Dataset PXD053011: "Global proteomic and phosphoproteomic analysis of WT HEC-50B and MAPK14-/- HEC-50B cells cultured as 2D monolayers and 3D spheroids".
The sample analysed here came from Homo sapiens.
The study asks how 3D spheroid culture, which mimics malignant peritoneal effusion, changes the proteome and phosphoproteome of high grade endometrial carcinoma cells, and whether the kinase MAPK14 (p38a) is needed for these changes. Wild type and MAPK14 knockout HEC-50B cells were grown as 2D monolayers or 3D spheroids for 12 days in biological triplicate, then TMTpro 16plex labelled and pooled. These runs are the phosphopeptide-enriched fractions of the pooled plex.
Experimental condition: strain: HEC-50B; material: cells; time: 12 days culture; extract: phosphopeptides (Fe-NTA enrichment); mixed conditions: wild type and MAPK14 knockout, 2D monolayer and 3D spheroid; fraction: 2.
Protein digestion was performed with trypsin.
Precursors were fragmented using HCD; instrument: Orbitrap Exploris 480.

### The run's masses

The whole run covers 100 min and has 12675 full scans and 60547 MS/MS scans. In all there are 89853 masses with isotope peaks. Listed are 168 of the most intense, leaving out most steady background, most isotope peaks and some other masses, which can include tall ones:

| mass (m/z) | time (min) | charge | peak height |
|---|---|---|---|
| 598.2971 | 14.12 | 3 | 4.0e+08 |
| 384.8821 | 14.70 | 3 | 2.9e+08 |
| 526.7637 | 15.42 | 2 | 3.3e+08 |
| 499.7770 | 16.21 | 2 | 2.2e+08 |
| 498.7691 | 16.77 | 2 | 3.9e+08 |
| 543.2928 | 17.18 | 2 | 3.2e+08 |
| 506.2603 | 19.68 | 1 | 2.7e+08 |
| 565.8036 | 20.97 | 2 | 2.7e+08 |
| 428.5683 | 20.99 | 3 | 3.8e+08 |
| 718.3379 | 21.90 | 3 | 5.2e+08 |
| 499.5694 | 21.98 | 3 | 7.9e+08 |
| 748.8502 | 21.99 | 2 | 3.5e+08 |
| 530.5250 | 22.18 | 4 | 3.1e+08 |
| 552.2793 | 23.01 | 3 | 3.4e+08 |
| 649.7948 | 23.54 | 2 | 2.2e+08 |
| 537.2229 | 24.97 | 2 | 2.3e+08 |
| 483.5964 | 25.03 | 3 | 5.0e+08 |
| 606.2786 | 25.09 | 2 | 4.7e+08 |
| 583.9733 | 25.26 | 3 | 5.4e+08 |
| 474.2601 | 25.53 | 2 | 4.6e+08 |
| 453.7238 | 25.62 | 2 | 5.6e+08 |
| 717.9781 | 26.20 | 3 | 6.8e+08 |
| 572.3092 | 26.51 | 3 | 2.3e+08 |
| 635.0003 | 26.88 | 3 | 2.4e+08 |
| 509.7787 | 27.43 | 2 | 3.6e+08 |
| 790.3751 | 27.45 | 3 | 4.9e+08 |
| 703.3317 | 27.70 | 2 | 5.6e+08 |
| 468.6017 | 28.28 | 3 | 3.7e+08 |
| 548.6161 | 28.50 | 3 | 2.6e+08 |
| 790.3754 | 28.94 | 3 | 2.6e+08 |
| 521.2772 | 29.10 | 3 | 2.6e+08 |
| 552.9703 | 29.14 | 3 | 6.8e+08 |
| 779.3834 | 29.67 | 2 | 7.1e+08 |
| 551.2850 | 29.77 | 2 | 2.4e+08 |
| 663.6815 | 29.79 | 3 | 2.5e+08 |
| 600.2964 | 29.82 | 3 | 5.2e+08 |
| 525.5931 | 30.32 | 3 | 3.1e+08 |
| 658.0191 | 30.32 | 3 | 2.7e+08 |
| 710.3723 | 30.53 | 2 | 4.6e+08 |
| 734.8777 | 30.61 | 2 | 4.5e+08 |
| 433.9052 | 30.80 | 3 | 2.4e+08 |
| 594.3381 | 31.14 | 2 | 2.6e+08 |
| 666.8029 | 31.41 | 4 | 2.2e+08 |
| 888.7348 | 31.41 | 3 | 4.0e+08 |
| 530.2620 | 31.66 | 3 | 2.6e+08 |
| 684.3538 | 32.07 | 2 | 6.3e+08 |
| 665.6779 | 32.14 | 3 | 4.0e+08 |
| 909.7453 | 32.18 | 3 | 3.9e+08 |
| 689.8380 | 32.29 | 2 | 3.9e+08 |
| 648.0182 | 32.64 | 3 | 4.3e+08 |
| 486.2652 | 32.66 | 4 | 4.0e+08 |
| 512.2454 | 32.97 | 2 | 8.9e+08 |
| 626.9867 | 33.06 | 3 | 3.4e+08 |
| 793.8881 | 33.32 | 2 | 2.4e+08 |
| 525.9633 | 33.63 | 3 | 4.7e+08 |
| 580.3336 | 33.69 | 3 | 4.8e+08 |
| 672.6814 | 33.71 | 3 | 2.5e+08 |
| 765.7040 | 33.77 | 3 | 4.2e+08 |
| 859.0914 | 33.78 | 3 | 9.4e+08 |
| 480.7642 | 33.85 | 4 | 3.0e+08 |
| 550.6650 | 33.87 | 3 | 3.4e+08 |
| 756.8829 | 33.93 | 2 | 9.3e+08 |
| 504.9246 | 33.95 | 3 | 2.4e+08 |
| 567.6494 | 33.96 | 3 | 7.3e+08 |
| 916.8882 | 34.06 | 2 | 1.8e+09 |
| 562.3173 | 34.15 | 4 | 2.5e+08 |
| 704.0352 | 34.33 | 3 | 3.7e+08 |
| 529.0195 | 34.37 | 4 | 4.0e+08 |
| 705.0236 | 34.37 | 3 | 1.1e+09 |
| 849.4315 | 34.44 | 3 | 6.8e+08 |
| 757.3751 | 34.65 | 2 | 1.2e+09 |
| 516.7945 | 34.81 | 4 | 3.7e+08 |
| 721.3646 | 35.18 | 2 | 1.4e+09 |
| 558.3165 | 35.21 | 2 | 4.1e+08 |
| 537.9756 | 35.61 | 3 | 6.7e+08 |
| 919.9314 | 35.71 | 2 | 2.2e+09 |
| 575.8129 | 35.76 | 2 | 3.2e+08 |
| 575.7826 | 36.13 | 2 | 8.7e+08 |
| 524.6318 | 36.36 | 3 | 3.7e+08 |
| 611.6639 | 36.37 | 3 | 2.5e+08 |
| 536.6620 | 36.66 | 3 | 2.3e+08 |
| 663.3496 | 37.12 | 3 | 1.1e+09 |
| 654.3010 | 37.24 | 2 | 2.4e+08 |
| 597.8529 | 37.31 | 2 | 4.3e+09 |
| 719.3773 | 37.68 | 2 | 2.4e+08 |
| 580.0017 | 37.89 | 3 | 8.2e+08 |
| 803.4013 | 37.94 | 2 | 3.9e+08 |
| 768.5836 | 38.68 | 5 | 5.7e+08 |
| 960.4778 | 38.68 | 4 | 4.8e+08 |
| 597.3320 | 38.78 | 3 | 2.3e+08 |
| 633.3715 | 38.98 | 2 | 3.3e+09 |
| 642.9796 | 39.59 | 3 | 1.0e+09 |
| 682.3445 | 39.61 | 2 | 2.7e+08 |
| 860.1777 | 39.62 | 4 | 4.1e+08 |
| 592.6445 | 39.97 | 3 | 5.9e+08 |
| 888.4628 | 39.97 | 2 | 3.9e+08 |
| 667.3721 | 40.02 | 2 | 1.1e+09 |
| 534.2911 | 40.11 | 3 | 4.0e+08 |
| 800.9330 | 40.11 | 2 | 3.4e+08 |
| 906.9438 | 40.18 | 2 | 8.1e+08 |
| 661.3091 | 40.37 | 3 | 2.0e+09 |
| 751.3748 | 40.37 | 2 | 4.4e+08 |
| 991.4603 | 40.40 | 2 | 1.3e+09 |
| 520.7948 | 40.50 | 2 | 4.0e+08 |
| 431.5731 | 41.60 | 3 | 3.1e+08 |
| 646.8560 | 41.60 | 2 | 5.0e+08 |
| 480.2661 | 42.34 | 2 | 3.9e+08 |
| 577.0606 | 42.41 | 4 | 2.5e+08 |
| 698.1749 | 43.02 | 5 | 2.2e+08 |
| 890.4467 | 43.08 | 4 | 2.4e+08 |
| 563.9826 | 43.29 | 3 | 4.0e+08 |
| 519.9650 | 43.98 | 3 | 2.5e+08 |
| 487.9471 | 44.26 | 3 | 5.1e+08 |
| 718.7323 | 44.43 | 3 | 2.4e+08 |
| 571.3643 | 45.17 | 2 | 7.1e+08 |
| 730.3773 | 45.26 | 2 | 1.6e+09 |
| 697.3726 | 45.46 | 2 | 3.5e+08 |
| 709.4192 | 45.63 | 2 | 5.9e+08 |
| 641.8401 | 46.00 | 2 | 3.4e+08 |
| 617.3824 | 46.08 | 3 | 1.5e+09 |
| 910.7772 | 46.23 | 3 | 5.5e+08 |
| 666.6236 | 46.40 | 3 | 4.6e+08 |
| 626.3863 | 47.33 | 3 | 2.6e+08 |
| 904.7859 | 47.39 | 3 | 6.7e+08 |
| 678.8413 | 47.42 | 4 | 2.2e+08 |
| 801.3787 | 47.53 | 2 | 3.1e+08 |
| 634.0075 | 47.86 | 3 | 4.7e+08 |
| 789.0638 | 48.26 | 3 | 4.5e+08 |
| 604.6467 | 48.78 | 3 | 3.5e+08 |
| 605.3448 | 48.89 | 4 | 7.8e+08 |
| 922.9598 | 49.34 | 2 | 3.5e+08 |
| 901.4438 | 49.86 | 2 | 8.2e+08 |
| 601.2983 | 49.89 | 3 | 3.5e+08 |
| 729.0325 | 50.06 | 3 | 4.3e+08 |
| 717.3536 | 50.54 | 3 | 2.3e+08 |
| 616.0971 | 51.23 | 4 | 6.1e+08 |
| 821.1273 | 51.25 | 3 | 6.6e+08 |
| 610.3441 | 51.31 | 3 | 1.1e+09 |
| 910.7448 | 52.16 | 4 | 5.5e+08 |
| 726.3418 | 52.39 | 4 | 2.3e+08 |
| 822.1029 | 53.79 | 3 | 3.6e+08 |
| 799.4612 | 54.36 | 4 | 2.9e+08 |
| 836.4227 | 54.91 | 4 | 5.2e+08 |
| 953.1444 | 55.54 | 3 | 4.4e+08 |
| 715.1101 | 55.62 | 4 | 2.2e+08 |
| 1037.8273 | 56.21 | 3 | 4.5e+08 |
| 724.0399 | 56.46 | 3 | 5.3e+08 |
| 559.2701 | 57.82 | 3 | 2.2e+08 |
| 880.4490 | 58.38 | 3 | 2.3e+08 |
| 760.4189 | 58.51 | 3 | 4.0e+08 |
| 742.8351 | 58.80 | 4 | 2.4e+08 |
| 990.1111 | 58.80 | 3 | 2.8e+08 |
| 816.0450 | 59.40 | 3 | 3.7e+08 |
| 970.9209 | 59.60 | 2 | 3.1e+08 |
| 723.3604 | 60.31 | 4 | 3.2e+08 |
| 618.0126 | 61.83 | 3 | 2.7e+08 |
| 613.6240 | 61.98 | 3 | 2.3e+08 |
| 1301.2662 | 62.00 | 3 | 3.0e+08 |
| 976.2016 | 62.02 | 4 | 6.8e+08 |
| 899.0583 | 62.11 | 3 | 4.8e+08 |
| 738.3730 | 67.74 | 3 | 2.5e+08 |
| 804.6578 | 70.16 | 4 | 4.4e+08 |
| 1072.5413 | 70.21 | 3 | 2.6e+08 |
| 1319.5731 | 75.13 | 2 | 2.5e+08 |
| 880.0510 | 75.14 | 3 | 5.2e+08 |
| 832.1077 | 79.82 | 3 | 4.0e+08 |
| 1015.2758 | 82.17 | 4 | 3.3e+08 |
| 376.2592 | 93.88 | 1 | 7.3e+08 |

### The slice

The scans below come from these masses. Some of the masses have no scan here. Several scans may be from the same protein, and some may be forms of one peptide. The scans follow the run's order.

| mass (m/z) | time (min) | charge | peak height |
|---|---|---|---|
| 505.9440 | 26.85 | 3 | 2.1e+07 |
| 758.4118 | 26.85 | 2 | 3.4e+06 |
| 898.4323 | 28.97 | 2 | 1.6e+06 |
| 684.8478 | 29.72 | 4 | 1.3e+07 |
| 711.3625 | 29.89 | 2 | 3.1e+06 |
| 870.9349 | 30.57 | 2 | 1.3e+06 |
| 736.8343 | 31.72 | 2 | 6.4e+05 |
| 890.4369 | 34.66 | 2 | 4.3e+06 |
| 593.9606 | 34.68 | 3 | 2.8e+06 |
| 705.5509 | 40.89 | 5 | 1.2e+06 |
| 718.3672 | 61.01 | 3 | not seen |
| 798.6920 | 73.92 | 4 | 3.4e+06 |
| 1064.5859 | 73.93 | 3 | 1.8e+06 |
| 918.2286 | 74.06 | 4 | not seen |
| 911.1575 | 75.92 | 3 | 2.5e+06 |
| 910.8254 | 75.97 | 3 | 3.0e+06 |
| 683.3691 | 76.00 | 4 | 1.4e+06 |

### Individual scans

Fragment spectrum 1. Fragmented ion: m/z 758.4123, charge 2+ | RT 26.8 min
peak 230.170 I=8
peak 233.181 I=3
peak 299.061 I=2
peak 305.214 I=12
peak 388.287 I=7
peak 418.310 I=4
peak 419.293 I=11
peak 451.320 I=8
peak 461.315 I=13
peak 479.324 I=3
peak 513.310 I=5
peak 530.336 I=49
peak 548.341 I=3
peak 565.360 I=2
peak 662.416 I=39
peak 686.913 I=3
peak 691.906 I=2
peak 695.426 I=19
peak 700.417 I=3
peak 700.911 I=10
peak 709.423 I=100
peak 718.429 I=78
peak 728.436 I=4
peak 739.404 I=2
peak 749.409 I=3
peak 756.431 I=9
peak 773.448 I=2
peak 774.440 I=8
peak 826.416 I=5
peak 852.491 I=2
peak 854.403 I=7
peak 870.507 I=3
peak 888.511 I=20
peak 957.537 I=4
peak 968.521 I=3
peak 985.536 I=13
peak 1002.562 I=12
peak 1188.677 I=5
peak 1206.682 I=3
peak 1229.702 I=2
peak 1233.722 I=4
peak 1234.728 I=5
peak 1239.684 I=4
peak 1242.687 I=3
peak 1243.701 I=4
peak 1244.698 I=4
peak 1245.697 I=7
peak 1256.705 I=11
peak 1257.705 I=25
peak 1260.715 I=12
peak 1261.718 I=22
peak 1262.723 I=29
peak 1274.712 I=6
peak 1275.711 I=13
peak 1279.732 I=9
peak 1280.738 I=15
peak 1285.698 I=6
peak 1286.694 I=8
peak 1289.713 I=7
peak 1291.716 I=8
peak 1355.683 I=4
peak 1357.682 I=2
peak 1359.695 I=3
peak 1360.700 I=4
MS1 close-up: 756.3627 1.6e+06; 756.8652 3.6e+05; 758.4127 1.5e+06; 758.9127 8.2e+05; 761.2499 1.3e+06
Annotated peaks: 451.320 y1, 565.360 y2, 662.416 y3, 888.511 y5, 461.315 b1, 854.403 b4, 548.341 y2-NH3, 773.448 y4-H2O, 870.507 y5-H2O, 957.537 y6-H3PO4, 530.336 b2-H3PO4, 756.431 b4-H3PO4, 826.416 a4, 709.423 prec-H3PO4^2, 749.409 prec-H2O^2, 305.214 tag ion
Putative peptide: (tmtpro)-RS(ph)PEPNK(tmtpro) 99%

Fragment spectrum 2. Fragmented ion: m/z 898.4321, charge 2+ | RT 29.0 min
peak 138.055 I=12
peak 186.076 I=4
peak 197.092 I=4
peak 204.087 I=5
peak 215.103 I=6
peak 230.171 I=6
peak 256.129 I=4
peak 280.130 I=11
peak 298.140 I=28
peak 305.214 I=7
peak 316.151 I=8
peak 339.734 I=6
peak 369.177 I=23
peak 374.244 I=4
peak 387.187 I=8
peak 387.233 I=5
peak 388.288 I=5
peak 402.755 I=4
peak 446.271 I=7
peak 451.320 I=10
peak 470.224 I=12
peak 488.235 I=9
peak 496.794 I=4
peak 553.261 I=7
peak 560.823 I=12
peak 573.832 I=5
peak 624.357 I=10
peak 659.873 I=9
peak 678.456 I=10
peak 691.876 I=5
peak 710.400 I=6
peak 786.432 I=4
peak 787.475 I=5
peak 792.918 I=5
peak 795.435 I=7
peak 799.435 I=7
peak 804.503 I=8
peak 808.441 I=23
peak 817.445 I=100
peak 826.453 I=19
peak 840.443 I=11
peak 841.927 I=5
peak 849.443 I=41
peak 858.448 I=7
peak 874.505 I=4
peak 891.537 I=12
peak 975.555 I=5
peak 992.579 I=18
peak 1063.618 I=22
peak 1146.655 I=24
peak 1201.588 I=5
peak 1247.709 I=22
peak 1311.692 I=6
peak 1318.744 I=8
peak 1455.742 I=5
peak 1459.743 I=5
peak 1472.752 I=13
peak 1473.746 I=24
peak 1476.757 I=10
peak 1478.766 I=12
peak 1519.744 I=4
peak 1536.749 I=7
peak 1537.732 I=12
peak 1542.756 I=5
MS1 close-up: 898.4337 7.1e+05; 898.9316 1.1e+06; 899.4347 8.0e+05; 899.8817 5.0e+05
Annotated peaks: 451.320 y1, 678.456 y3, 215.103 b2, 316.151 b3, 387.187 b4, 488.235 b5, 804.503 y5-H3PO4, 891.537 y6-H3PO4, 992.579 y7-H3PO4, 496.794 y7-H3PO4^2, 1063.618 y8-H3PO4, 1311.692 y10-H3PO4, 691.876 y11-H3PO4^2, 792.918 y13-H3PO4^2, 197.092 b2-H2O, 298.140 b3-H2O, 369.177 b4-H2O, 470.224 b5-H2O, 849.443 prec-H3PO4^2, 305.214 tag ion
Putative peptide: (ac)-ATTATM(ox)ATSGS(ph)ARK(tmtpro) 99%

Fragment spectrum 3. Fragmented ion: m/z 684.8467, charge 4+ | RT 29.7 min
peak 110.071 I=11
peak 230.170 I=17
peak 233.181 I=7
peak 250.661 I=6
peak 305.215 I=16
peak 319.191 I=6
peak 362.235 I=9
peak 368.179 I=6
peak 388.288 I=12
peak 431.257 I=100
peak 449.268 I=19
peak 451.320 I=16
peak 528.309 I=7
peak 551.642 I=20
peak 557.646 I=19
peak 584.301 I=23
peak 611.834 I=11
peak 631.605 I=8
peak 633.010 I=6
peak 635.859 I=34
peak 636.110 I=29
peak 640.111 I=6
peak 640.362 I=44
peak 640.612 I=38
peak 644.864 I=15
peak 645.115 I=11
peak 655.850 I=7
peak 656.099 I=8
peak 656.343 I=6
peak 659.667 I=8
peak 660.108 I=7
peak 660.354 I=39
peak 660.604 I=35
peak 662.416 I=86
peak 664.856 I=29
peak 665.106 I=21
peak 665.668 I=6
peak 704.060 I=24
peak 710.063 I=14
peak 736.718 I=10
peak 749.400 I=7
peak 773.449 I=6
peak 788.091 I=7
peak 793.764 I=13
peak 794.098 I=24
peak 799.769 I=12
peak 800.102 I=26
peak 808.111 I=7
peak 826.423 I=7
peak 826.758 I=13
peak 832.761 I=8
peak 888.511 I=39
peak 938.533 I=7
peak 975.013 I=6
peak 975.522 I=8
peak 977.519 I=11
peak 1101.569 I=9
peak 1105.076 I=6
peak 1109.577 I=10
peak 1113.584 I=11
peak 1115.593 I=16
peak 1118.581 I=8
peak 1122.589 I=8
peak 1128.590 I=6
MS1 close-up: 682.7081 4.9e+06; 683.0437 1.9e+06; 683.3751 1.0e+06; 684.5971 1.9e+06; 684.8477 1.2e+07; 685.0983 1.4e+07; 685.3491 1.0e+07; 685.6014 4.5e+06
Against scan 1, the neutral mass is about 1220.55 Da heavier. Shared peaks include scan 1's y1, y3 and y5.
Annotated peaks: 451.320 y1, 662.416 y3, 888.511 y5, 736.718 y14^3, 362.235 b1, 773.449 y4-H2O, 938.533 y12-H3PO4^2, 431.257 b2-H3PO4, 528.309 b3-H3PO4, 660.354 prec-H3PO4^4, 110.071 imm H, 305.215 tag ion, 660.604 prec-H3PO4^4 iso1
Putative peptide: (tmtpro)-GS(ph)PHSEGGK(tmtpro)RS(ph)PEPNK(tmtpro) 70% / (tmtpro)-GS(ph)PHS(ph)EGGK(tmtpro)RSPEPNK(tmtpro) 10% / (tmtpro)-GSPHS(ph)EGGK(tmtpro)RS(ph)PEPNK(tmtpro) 5%
The fragments leave the site open.

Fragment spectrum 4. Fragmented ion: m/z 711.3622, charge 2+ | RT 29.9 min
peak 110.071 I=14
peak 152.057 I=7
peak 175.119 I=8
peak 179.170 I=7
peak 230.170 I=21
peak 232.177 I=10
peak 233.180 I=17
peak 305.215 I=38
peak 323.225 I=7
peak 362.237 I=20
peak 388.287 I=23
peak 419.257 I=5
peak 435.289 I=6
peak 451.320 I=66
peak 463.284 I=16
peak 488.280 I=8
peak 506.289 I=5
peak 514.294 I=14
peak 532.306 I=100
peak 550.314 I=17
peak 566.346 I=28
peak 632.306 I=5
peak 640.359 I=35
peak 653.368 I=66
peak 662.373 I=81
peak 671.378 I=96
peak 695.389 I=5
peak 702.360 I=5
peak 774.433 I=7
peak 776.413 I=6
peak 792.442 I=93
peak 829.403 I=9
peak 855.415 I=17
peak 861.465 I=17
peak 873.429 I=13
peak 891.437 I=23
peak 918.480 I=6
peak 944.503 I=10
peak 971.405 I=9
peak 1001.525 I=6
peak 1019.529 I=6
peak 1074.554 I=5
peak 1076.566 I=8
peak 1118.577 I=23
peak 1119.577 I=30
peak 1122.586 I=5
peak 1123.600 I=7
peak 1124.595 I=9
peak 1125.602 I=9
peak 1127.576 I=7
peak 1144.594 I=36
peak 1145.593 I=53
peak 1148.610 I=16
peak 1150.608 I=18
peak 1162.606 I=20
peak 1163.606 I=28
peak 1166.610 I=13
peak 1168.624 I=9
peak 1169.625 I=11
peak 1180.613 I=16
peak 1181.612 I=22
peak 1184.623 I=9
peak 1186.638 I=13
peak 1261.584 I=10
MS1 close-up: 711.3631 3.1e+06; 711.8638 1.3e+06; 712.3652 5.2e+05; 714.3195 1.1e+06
Annotated peaks: 451.320 y1, 566.346 y2, 695.389 y3, 792.442 y4, 362.237 b1, 463.284 b2, 971.405 b6, 774.433 y4-H2O, 861.465 y5-H3PO4, 532.306 b3-H3PO4, 873.429 b6-H3PO4, 435.289 a2, 662.373 prec-H3PO4^2, 702.360 prec-H2O^2, 305.215 tag ion
Putative peptide: (tmtpro)-GTS(ph)PEDK(tmtpro) 99%

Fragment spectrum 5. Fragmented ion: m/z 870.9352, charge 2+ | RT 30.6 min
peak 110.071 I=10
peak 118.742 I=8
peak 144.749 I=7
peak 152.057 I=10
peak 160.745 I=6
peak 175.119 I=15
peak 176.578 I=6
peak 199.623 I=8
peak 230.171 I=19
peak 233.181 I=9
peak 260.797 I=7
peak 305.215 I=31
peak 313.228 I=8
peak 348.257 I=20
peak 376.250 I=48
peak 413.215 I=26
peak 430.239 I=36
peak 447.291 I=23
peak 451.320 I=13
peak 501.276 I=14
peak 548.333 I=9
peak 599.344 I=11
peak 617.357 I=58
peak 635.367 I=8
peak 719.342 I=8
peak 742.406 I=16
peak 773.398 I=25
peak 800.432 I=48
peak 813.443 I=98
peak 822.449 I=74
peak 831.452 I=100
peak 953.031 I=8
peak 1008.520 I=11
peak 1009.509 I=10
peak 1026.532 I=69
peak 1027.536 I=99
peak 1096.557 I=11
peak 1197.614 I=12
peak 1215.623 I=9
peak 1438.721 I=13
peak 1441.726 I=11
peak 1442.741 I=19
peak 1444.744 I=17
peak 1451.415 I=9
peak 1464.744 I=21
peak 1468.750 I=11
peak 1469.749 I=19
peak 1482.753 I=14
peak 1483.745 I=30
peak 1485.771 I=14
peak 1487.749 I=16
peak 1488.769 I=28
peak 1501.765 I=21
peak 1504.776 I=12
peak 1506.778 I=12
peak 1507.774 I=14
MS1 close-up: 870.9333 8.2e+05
Annotated peaks: 175.119 y1, 430.239 y4, 501.276 y5, 773.398 y8, 1026.532 y11, 376.250 b1, 447.291 b2, 548.333 b3, 413.215 y4-NH3, 1008.520 y11-H2O, 1009.509 y11-NH3, 617.357 b4-H3PO4, 1468.750 b14-H3PO4, 348.257 a1, 305.215 tag ion, 1469.749 b14-H3PO4 iso1
Putative peptide: (tmtpro)-AATS(ph)PGVGQSAPGTR 99%

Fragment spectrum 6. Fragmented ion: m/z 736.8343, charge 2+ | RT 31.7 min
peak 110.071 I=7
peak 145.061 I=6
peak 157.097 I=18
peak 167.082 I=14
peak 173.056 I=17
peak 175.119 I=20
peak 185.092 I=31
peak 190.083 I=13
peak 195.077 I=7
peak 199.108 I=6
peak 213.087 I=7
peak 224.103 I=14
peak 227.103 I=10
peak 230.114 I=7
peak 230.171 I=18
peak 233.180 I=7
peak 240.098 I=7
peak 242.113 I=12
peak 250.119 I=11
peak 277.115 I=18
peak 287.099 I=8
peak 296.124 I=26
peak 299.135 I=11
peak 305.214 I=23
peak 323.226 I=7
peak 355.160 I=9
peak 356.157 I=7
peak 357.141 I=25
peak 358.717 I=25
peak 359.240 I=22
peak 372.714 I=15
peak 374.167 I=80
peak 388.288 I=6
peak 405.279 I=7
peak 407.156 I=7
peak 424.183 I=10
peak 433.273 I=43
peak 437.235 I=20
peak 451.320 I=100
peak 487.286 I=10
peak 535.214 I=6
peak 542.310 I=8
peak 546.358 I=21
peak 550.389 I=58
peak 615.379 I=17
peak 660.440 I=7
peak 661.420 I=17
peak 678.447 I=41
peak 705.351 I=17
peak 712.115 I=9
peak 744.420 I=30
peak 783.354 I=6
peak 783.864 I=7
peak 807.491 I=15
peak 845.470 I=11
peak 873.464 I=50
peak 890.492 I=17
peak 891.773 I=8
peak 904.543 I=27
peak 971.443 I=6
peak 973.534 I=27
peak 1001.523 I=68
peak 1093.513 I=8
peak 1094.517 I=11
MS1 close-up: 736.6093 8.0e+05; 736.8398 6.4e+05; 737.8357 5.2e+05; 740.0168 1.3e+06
Annotated peaks: 190.083 y2, 277.115 y3, 374.167 y4, 433.273 b1, 546.358 b2, 971.443 b5, 173.056 y2-NH3, 356.157 y4-H2O, 357.141 y4-NH3, 615.379 b3-H3PO4, 744.420 b4-H3PO4, 873.464 b5-H3PO4, 1001.523 b6-H3PO4, 405.279 a1, 224.103 internal-PSG-H2O, 242.113 internal-PSG, 355.160 internal-EQP, 305.214 tag ion
Putative peptide: (tmtpro)-QLS(ph)EEQPSGN 99%

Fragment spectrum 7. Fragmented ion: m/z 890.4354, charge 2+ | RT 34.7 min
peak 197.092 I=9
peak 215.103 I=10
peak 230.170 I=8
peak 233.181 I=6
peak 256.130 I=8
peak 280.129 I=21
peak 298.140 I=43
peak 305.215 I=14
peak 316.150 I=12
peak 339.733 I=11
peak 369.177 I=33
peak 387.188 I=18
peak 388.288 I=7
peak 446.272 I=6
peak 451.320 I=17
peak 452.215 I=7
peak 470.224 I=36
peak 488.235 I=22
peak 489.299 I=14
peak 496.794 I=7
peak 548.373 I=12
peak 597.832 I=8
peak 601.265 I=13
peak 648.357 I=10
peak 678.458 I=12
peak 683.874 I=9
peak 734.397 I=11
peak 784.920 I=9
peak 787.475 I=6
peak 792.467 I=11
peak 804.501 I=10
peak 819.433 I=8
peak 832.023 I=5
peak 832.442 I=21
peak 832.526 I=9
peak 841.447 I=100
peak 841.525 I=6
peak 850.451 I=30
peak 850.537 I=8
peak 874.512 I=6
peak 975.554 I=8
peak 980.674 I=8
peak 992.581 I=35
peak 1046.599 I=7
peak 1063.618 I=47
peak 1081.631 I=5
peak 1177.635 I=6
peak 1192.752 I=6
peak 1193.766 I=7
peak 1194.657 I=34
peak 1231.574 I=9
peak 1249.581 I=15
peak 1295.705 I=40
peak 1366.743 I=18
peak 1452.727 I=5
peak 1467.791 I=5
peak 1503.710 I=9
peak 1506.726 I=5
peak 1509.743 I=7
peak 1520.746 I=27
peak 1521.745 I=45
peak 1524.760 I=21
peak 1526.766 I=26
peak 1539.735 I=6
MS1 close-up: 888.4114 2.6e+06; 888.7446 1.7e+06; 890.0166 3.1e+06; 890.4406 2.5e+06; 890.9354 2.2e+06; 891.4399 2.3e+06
Compared with scan 2, this peptide measures about 15.99 Da lighter. Shared peaks include that scan's b2, b3, b4, b5, y1 and y3.
Annotated peaks: 451.320 y1, 678.458 y3, 215.103 b2, 316.150 b3, 387.188 b4, 488.235 b5, 804.501 y5-H3PO4, 992.581 y7-H3PO4, 496.794 y7-H3PO4^2, 1063.618 y8-H3PO4, 1194.657 y9-H3PO4, 597.832 y9-H3PO4^2, 1295.705 y10-H3PO4, 648.357 y10-H3PO4^2, 1366.743 y11-H3PO4, 683.874 y11-H3PO4^2, 1467.791 y12-H3PO4, 734.397 y12-H3PO4^2, 784.920 y13-H3PO4^2, 197.092 b2-H2O, 298.140 b3-H2O, 369.177 b4-H2O, 470.224 b5-H2O, 601.265 b6-H2O, 1231.574 b13-H3PO4, 841.447 prec-H3PO4^2, 305.215 tag ion
Putative peptide: (ac)-ATTATMATSGS(ph)ARK(tmtpro) 85% / (ac)-ATTATMATS(ph)GSARK(tmtpro) 10%
The fragments leave the site open.

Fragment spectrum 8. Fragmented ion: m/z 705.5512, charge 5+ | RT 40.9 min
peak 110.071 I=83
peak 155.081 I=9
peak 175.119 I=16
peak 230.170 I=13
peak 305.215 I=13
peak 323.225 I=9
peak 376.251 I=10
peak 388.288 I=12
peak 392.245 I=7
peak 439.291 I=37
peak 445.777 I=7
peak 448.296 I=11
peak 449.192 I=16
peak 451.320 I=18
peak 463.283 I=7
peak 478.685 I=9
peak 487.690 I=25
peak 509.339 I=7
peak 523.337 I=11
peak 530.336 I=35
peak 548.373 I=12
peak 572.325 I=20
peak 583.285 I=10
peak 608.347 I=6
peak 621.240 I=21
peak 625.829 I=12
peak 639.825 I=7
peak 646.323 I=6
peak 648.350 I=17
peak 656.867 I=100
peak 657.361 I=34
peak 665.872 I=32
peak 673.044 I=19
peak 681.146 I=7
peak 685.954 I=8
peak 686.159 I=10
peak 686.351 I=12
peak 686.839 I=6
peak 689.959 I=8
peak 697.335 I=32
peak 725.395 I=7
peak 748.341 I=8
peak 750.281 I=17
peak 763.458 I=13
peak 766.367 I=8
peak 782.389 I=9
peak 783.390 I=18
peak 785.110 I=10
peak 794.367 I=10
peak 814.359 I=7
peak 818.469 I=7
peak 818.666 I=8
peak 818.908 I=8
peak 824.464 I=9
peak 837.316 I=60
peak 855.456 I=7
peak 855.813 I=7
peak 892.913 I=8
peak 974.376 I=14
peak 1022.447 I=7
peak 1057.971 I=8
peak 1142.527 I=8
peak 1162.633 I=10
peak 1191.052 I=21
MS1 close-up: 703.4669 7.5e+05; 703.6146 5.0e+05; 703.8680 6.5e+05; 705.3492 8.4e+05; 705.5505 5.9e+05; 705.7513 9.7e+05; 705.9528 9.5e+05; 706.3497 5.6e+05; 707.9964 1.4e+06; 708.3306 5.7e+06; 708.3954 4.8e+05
Annotated peaks: 175.119 y1, 449.192 y3, 621.240 y5, 750.281 y6, 837.316 y7, 974.376 y8, 487.690 y8^2, 814.359 y15^2, 1142.527 y22^2, 1191.052 y23^2, 794.367 y23^3, 376.251 b1, 572.325 b5^2, 478.685 y8-H2O^2, 439.291 b3-H3PO4^2, 523.337 b5-H3PO4^2, 685.954 prec-H3PO4^5, 110.071 imm H, 305.215 tag ion, 686.159 prec-H3PO4^5 iso1
Putative peptide: (tmtpro)-AK(tmtpro)S(ph)PAPGLASGDRPPSVSSVHSEGDC(cam)NR 90%

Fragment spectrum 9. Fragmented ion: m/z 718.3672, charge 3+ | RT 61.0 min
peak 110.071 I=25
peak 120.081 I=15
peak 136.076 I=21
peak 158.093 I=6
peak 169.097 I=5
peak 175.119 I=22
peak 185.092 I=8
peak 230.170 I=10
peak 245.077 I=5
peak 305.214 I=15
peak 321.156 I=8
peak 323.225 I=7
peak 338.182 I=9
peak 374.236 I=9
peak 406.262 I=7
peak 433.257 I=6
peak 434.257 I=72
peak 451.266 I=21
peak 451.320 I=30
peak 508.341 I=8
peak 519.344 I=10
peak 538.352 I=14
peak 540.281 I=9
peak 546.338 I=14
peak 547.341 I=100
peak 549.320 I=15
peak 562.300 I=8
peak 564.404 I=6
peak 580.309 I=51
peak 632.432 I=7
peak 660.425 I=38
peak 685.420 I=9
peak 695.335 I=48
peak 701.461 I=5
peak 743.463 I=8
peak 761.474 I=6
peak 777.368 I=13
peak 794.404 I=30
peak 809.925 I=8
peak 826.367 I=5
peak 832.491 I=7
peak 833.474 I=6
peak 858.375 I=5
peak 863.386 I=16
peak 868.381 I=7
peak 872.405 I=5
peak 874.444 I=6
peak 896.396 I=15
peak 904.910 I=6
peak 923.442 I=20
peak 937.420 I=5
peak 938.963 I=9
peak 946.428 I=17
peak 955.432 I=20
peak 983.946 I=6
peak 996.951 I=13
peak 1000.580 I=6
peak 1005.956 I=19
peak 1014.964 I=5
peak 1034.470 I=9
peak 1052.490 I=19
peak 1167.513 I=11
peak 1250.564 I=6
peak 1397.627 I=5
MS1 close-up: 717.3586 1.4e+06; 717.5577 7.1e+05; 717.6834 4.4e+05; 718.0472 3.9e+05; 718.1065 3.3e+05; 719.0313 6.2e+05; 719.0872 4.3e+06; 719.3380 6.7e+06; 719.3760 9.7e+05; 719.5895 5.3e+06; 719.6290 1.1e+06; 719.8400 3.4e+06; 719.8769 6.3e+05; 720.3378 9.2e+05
Annotated peaks: 451.320 y1, 538.352 y2, 685.420 y3, 832.491 y4, 1000.580 y6, 549.320 y7^2, 1250.564 b9, 120.081 imm F, 305.214 tag ion
Putative peptide: (tmtpro)-S(ph)PGNTSQPPAFFSK(tmtpro) 55% / (tmtpro)-SPGNT(ph)SQPPAFFSK(tmtpro) 20% / (tmtpro)-SPGNTS(ph)QPPAFFSK(tmtpro) 15%
The fragments leave the site open.

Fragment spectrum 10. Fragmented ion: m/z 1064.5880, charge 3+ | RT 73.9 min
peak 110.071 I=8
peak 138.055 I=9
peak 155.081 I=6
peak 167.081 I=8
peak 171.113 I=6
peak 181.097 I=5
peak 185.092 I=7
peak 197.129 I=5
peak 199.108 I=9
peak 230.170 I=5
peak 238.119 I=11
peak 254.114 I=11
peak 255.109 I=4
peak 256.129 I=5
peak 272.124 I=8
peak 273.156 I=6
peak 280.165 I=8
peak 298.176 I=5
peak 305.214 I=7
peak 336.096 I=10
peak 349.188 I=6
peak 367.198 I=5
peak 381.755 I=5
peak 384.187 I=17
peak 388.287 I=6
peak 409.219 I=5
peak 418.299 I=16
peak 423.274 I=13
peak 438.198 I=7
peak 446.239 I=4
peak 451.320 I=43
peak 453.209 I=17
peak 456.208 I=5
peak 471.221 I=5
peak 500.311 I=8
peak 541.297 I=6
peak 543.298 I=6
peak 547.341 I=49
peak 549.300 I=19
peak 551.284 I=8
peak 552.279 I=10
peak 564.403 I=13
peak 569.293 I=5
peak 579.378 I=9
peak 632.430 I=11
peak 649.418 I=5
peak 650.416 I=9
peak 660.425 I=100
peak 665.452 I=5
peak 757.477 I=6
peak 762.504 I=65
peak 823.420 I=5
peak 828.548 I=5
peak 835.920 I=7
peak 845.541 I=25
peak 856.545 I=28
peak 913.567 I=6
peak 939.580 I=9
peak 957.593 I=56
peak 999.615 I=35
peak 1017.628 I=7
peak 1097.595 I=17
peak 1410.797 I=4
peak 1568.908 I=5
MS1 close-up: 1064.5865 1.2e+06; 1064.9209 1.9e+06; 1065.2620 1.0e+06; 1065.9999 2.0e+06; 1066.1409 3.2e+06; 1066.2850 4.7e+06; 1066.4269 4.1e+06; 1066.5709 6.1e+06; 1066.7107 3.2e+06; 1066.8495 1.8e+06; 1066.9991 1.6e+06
Annotated peaks: 451.320 y1, 564.403 y2, 665.452 y3, 762.504 y4, 381.755 y4^2, 1097.595 y7, 549.300 y7^2, 418.299 b1, 547.341 b2, 660.425 b3, 757.477 b4, 856.545 b5, 957.593 b6, 845.541 y5-H3PO4, 423.274 y5-H3PO4^2, 999.615 y7-H3PO4, 500.311 y7-H3PO4^2, 939.580 b6-H2O, 632.430 a3, 828.548 a5, 155.081 internal-PG, 167.081 internal-PS-H2O, 171.113 internal-TP-CO, 181.097 internal-TP-H2O, 185.092 internal-PS, 197.129 internal-PV, 199.108 internal-TP, 238.119 internal-PTG-H2O, 254.114 internal-PSS-H2O, 256.129 internal-PTG, 272.124 internal-PSS, 280.165 internal-PVT-H2O, 298.176 internal-PVT, 336.096 internal-PGT(ph), 384.187 internal-PTGQ, 456.208 internal-PSSPS, 471.221 internal-PTGQS, 569.293 internal-PSSPSI, 305.214 tag ion
Putative peptide: (tmtpro)-IEIPVTPTGQSVPSSPSIPGT(ph)PTLK(tmtpro) 99%

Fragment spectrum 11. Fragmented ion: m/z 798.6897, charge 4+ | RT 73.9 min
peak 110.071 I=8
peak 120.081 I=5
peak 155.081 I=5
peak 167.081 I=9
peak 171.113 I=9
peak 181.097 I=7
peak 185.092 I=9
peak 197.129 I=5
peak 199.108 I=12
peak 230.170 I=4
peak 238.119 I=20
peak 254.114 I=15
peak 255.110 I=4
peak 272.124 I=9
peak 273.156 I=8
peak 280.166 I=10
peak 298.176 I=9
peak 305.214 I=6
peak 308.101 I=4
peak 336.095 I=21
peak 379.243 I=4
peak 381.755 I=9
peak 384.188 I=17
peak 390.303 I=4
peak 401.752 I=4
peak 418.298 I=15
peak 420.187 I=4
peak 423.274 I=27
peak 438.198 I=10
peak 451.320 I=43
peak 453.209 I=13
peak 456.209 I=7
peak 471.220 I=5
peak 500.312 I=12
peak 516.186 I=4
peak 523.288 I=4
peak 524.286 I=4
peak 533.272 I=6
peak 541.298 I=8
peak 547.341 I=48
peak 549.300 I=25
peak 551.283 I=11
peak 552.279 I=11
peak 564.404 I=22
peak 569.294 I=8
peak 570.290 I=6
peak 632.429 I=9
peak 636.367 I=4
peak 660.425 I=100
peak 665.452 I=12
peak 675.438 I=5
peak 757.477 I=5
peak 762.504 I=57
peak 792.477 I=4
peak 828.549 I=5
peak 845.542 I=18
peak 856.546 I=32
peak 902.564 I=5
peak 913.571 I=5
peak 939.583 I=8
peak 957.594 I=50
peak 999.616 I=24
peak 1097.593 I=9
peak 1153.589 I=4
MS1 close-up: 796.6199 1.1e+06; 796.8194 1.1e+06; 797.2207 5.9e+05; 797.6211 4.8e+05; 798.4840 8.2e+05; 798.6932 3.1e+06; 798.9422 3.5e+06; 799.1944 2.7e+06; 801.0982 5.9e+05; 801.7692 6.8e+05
Same neutral mass as scan 10, at another charge and at about the same time. Shared peaks include scan 10's b6, y1, y2, y3, y4, y4^2, y7 and y7^2.
Annotated peaks: 451.320 y1, 564.404 y2, 665.452 y3, 762.504 y4, 381.755 y4^2, 1097.593 y7, 549.300 y7^2, 418.298 b1, 547.341 b2, 660.425 b3, 757.477 b4, 856.546 b5, 957.594 b6, 845.542 y5-H3PO4, 423.274 y5-H3PO4^2, 902.564 y6-H3PO4, 999.616 y7-H3PO4, 500.312 y7-H3PO4^2, 939.583 b6-H2O, 390.303 a1, 632.429 a3, 828.549 a5, 155.081 internal-PG, 167.081 internal-PS-H2O, 171.113 internal-TP-CO, 181.097 internal-TP-H2O, 185.092 internal-PS, 197.129 internal-PV, 199.108 internal-TP, 254.114 internal-PSS-H2O, 272.124 internal-PSS, 280.166 internal-PVT-H2O, 298.176 internal-PVT, 336.095 internal-PGT(ph), 384.188 internal-PTGQ, 456.209 internal-PSSPS, 471.220 internal-PTGQS, 569.294 internal-PSSPSI, 570.290 internal-PTGQSV, 305.214 tag ion
Putative peptide: (tmtpro)-IEIPVTPTGQSVPSSPSIPGT(ph)PTLK(tmtpro) 99%

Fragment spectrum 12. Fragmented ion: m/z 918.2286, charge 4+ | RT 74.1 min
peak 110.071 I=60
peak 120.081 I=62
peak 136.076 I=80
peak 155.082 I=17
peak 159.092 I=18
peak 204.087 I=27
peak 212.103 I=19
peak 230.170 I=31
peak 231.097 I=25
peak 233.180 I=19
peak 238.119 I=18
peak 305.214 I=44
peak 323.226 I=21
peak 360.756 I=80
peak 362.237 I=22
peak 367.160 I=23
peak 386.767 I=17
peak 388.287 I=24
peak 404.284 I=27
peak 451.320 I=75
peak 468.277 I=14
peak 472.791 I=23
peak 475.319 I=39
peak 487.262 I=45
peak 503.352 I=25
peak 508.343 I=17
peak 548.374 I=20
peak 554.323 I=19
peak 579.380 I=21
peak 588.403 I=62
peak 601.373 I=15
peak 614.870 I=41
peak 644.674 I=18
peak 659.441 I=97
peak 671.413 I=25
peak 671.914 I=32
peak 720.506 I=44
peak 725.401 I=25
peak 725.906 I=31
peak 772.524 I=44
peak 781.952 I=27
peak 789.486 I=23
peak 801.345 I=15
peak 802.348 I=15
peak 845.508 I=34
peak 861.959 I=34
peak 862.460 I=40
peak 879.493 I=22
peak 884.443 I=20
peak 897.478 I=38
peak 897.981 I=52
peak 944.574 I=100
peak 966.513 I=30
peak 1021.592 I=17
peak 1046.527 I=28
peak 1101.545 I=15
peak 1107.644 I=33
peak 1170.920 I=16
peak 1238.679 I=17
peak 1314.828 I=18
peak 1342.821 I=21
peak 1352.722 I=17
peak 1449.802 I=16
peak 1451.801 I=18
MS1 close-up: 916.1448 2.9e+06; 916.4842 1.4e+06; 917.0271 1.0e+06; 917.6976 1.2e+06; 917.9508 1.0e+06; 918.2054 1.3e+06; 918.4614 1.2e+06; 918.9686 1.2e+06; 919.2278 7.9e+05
Annotated peaks: 451.320 y1, 720.506 y3, 360.756 y3^2, 1021.592 y6, 1449.802 y11, 725.401 y11^2, 781.952 y12^2, 861.959 y13^2, 897.478 y14^2, 362.237 b1, 475.319 b2, 588.403 b3, 659.441 b4, 772.524 b5, 944.574 b7, 1107.644 b8, 1238.679 b9, 1352.722 b10, 1451.801 b11, 1101.545 y17-NH3^2, 110.071 imm H, 136.076 imm Y, 305.214 tag ion, 725.906 y11^2 iso1, 862.460 y13^2 iso1, 897.981 y14^2 iso1
Putative peptide: (tmtpro)-GLLALGDYMNVQC(cam)HAC(cam)IGGTNVGEDIRK(tmtpro) 99%

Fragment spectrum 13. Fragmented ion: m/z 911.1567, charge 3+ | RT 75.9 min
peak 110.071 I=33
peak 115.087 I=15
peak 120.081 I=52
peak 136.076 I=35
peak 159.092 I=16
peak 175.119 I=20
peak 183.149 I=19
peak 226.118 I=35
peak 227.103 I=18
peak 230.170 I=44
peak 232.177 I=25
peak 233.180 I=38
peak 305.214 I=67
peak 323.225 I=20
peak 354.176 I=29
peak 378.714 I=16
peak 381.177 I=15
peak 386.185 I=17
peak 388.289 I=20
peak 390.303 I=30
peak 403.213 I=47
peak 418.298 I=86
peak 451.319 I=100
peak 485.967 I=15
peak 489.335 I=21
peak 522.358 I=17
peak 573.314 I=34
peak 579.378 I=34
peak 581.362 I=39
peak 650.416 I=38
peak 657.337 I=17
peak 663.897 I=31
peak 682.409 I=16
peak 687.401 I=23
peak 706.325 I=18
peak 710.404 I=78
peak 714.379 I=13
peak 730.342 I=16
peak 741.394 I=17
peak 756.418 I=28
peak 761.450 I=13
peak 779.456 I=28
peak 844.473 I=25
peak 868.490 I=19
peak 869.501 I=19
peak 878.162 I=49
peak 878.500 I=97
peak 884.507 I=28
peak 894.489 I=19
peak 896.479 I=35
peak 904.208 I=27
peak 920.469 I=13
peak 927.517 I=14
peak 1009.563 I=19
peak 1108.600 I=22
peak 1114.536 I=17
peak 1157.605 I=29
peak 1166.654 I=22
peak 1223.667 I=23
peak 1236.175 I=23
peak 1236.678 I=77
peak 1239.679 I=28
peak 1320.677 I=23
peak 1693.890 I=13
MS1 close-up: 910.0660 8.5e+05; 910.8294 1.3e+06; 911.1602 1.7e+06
Annotated peaks: 451.319 y1, 522.358 y2, 579.378 y3, 650.416 y4, 779.456 y5, 894.489 y6, 663.897 y7^2, 418.298 b1, 581.362 b2, 710.404 b3, 896.479 b4, 1009.563 b5, 761.450 y5-H2O, 927.517 b10-H3PO4^2, 390.303 a1, 682.409 a3, 868.490 a4, 878.162 prec-H3PO4^3, 136.076 imm Y, 159.092 imm W, 305.214 tag ion, 878.500 prec-H3PO4^3 iso1
Putative peptide: (tmtpro)-LYEWIS(ph)IDK(tmtpro)DEAGAK(tmtpro) as its M+1 isotope 99%

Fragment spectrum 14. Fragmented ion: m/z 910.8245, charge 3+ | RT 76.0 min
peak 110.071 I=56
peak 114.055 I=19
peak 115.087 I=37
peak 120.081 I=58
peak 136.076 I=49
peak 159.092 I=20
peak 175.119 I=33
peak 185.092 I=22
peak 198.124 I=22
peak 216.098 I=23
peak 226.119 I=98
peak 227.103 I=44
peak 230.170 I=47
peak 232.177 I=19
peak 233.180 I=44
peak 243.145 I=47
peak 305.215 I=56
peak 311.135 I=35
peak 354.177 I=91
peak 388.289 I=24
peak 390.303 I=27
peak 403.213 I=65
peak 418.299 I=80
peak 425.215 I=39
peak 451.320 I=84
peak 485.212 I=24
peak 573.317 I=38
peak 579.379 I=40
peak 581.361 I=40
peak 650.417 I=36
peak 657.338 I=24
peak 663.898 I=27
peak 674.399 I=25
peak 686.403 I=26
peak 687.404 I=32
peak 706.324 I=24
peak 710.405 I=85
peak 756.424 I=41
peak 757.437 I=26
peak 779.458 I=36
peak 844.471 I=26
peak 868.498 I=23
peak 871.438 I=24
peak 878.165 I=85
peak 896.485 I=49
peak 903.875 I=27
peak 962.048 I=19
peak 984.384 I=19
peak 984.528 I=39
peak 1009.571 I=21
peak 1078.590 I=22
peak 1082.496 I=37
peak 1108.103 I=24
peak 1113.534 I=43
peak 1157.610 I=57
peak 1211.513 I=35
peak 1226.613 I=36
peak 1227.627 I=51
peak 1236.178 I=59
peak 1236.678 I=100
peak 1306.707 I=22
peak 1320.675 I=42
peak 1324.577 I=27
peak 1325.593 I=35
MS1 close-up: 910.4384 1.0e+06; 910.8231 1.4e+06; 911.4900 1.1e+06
Annotated peaks: 451.320 y1, 579.379 y3, 650.417 y4, 779.458 y5, 663.898 y7^2, 418.299 b1, 581.361 b2, 710.405 b3, 896.485 b4, 1009.571 b5, 962.048 y12-H3PO4^2, 1108.103 y14-H3PO4^2, 1078.590 b6-H3PO4, 1306.707 b8-H3PO4, 390.303 a1, 878.165 prec-H3PO4^3, 136.076 imm Y, 159.092 imm W, 305.215 tag ion
Putative peptide: (tmtpro)-LYEWIS(ph)IDK(tmtpro)DEAGAK(tmtpro) 99%

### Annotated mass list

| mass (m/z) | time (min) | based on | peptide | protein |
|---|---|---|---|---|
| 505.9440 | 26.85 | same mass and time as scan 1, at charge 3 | (tmtpro)-RS(ph)PEPNK(tmtpro) | NCOR2 |
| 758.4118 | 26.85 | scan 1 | (tmtpro)-RS(ph)PEPNK(tmtpro) | NCOR2 |
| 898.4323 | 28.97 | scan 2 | (ac)-ATTATM(ox)ATSGS(ph)ARK(tmtpro) | EIF4A3 |
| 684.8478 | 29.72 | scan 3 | (tmtpro)-GS(ph)PHSEGGK(tmtpro)RS(ph)PEPNK(tmtpro) (site uncertain) | NCOR2 |
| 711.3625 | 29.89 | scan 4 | (tmtpro)-GTS(ph)PEDK(tmtpro) | PCIF1 |
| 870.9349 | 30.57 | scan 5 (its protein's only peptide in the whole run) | (tmtpro)-AATS(ph)PGVGQSAPGTR | JADE1 (rests on one peptide) |
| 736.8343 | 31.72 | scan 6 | (tmtpro)-QLS(ph)EEQPSGN | PCIF1 |
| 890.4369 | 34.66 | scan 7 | (ac)-ATTATMATSGS(ph)ARK(tmtpro) (site uncertain) | EIF4A3 |
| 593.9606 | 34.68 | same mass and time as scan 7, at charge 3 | (ac)-ATTATMATSGS(ph)ARK(tmtpro) (site uncertain) | EIF4A3 |
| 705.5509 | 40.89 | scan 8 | (tmtpro)-AK(tmtpro)S(ph)PAPGLASGDRPPSVSSVHSEGDC(cam)NR | NCOR2 |
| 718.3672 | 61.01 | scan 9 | (tmtpro)-S(ph)PGNTSQPPAFFSK(tmtpro) (site uncertain) | NCOR2 |
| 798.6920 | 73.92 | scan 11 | (tmtpro)-IEIPVTPTGQSVPSSPSIPGT(ph)PTLK(tmtpro) | PCIF1 |
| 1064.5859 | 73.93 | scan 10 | (tmtpro)-IEIPVTPTGQSVPSSPSIPGT(ph)PTLK(tmtpro) | PCIF1 |
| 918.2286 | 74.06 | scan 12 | (tmtpro)-GLLALGDYMNVQC(cam)HAC(cam)IGGTNVGEDIRK(tmtpro) | EIF4A3 |
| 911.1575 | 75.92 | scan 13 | (tmtpro)-LYEWIS(ph)IDK(tmtpro)DEAGAK(tmtpro) as its M+1 isotope | INPPL1 |
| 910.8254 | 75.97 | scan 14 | (tmtpro)-LYEWIS(ph)IDK(tmtpro)DEAGAK(tmtpro) | INPPL1 |
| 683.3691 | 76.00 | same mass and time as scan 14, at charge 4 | (tmtpro)-LYEWIS(ph)IDK(tmtpro)DEAGAK(tmtpro) | INPPL1 |

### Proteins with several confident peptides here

- Scans 1, 3, 8 and 9: 4 peptides of Nuclear receptor corepressor 2 (NCOR2, Q9Y618). These scans cover residues 2193-2208, 2258-2271 and 2411-2438 of its 2514 residues.
- Scans 2, 7 and 12: 2 peptides of Eukaryotic initiation factor 4A-III (EIF4A3, P38919). These scans cover residues 2-15 and 125-152 of its 411 residues.
- Scans 4, 6, 10 and 11: 3 peptides of mRNA (2'-O-methyladenosine-N(6)-)-methyltransferase (PCIF1, Q9H4Z3). These scans cover residues 114-123, 130-154 and 157-163 of its 704 residues.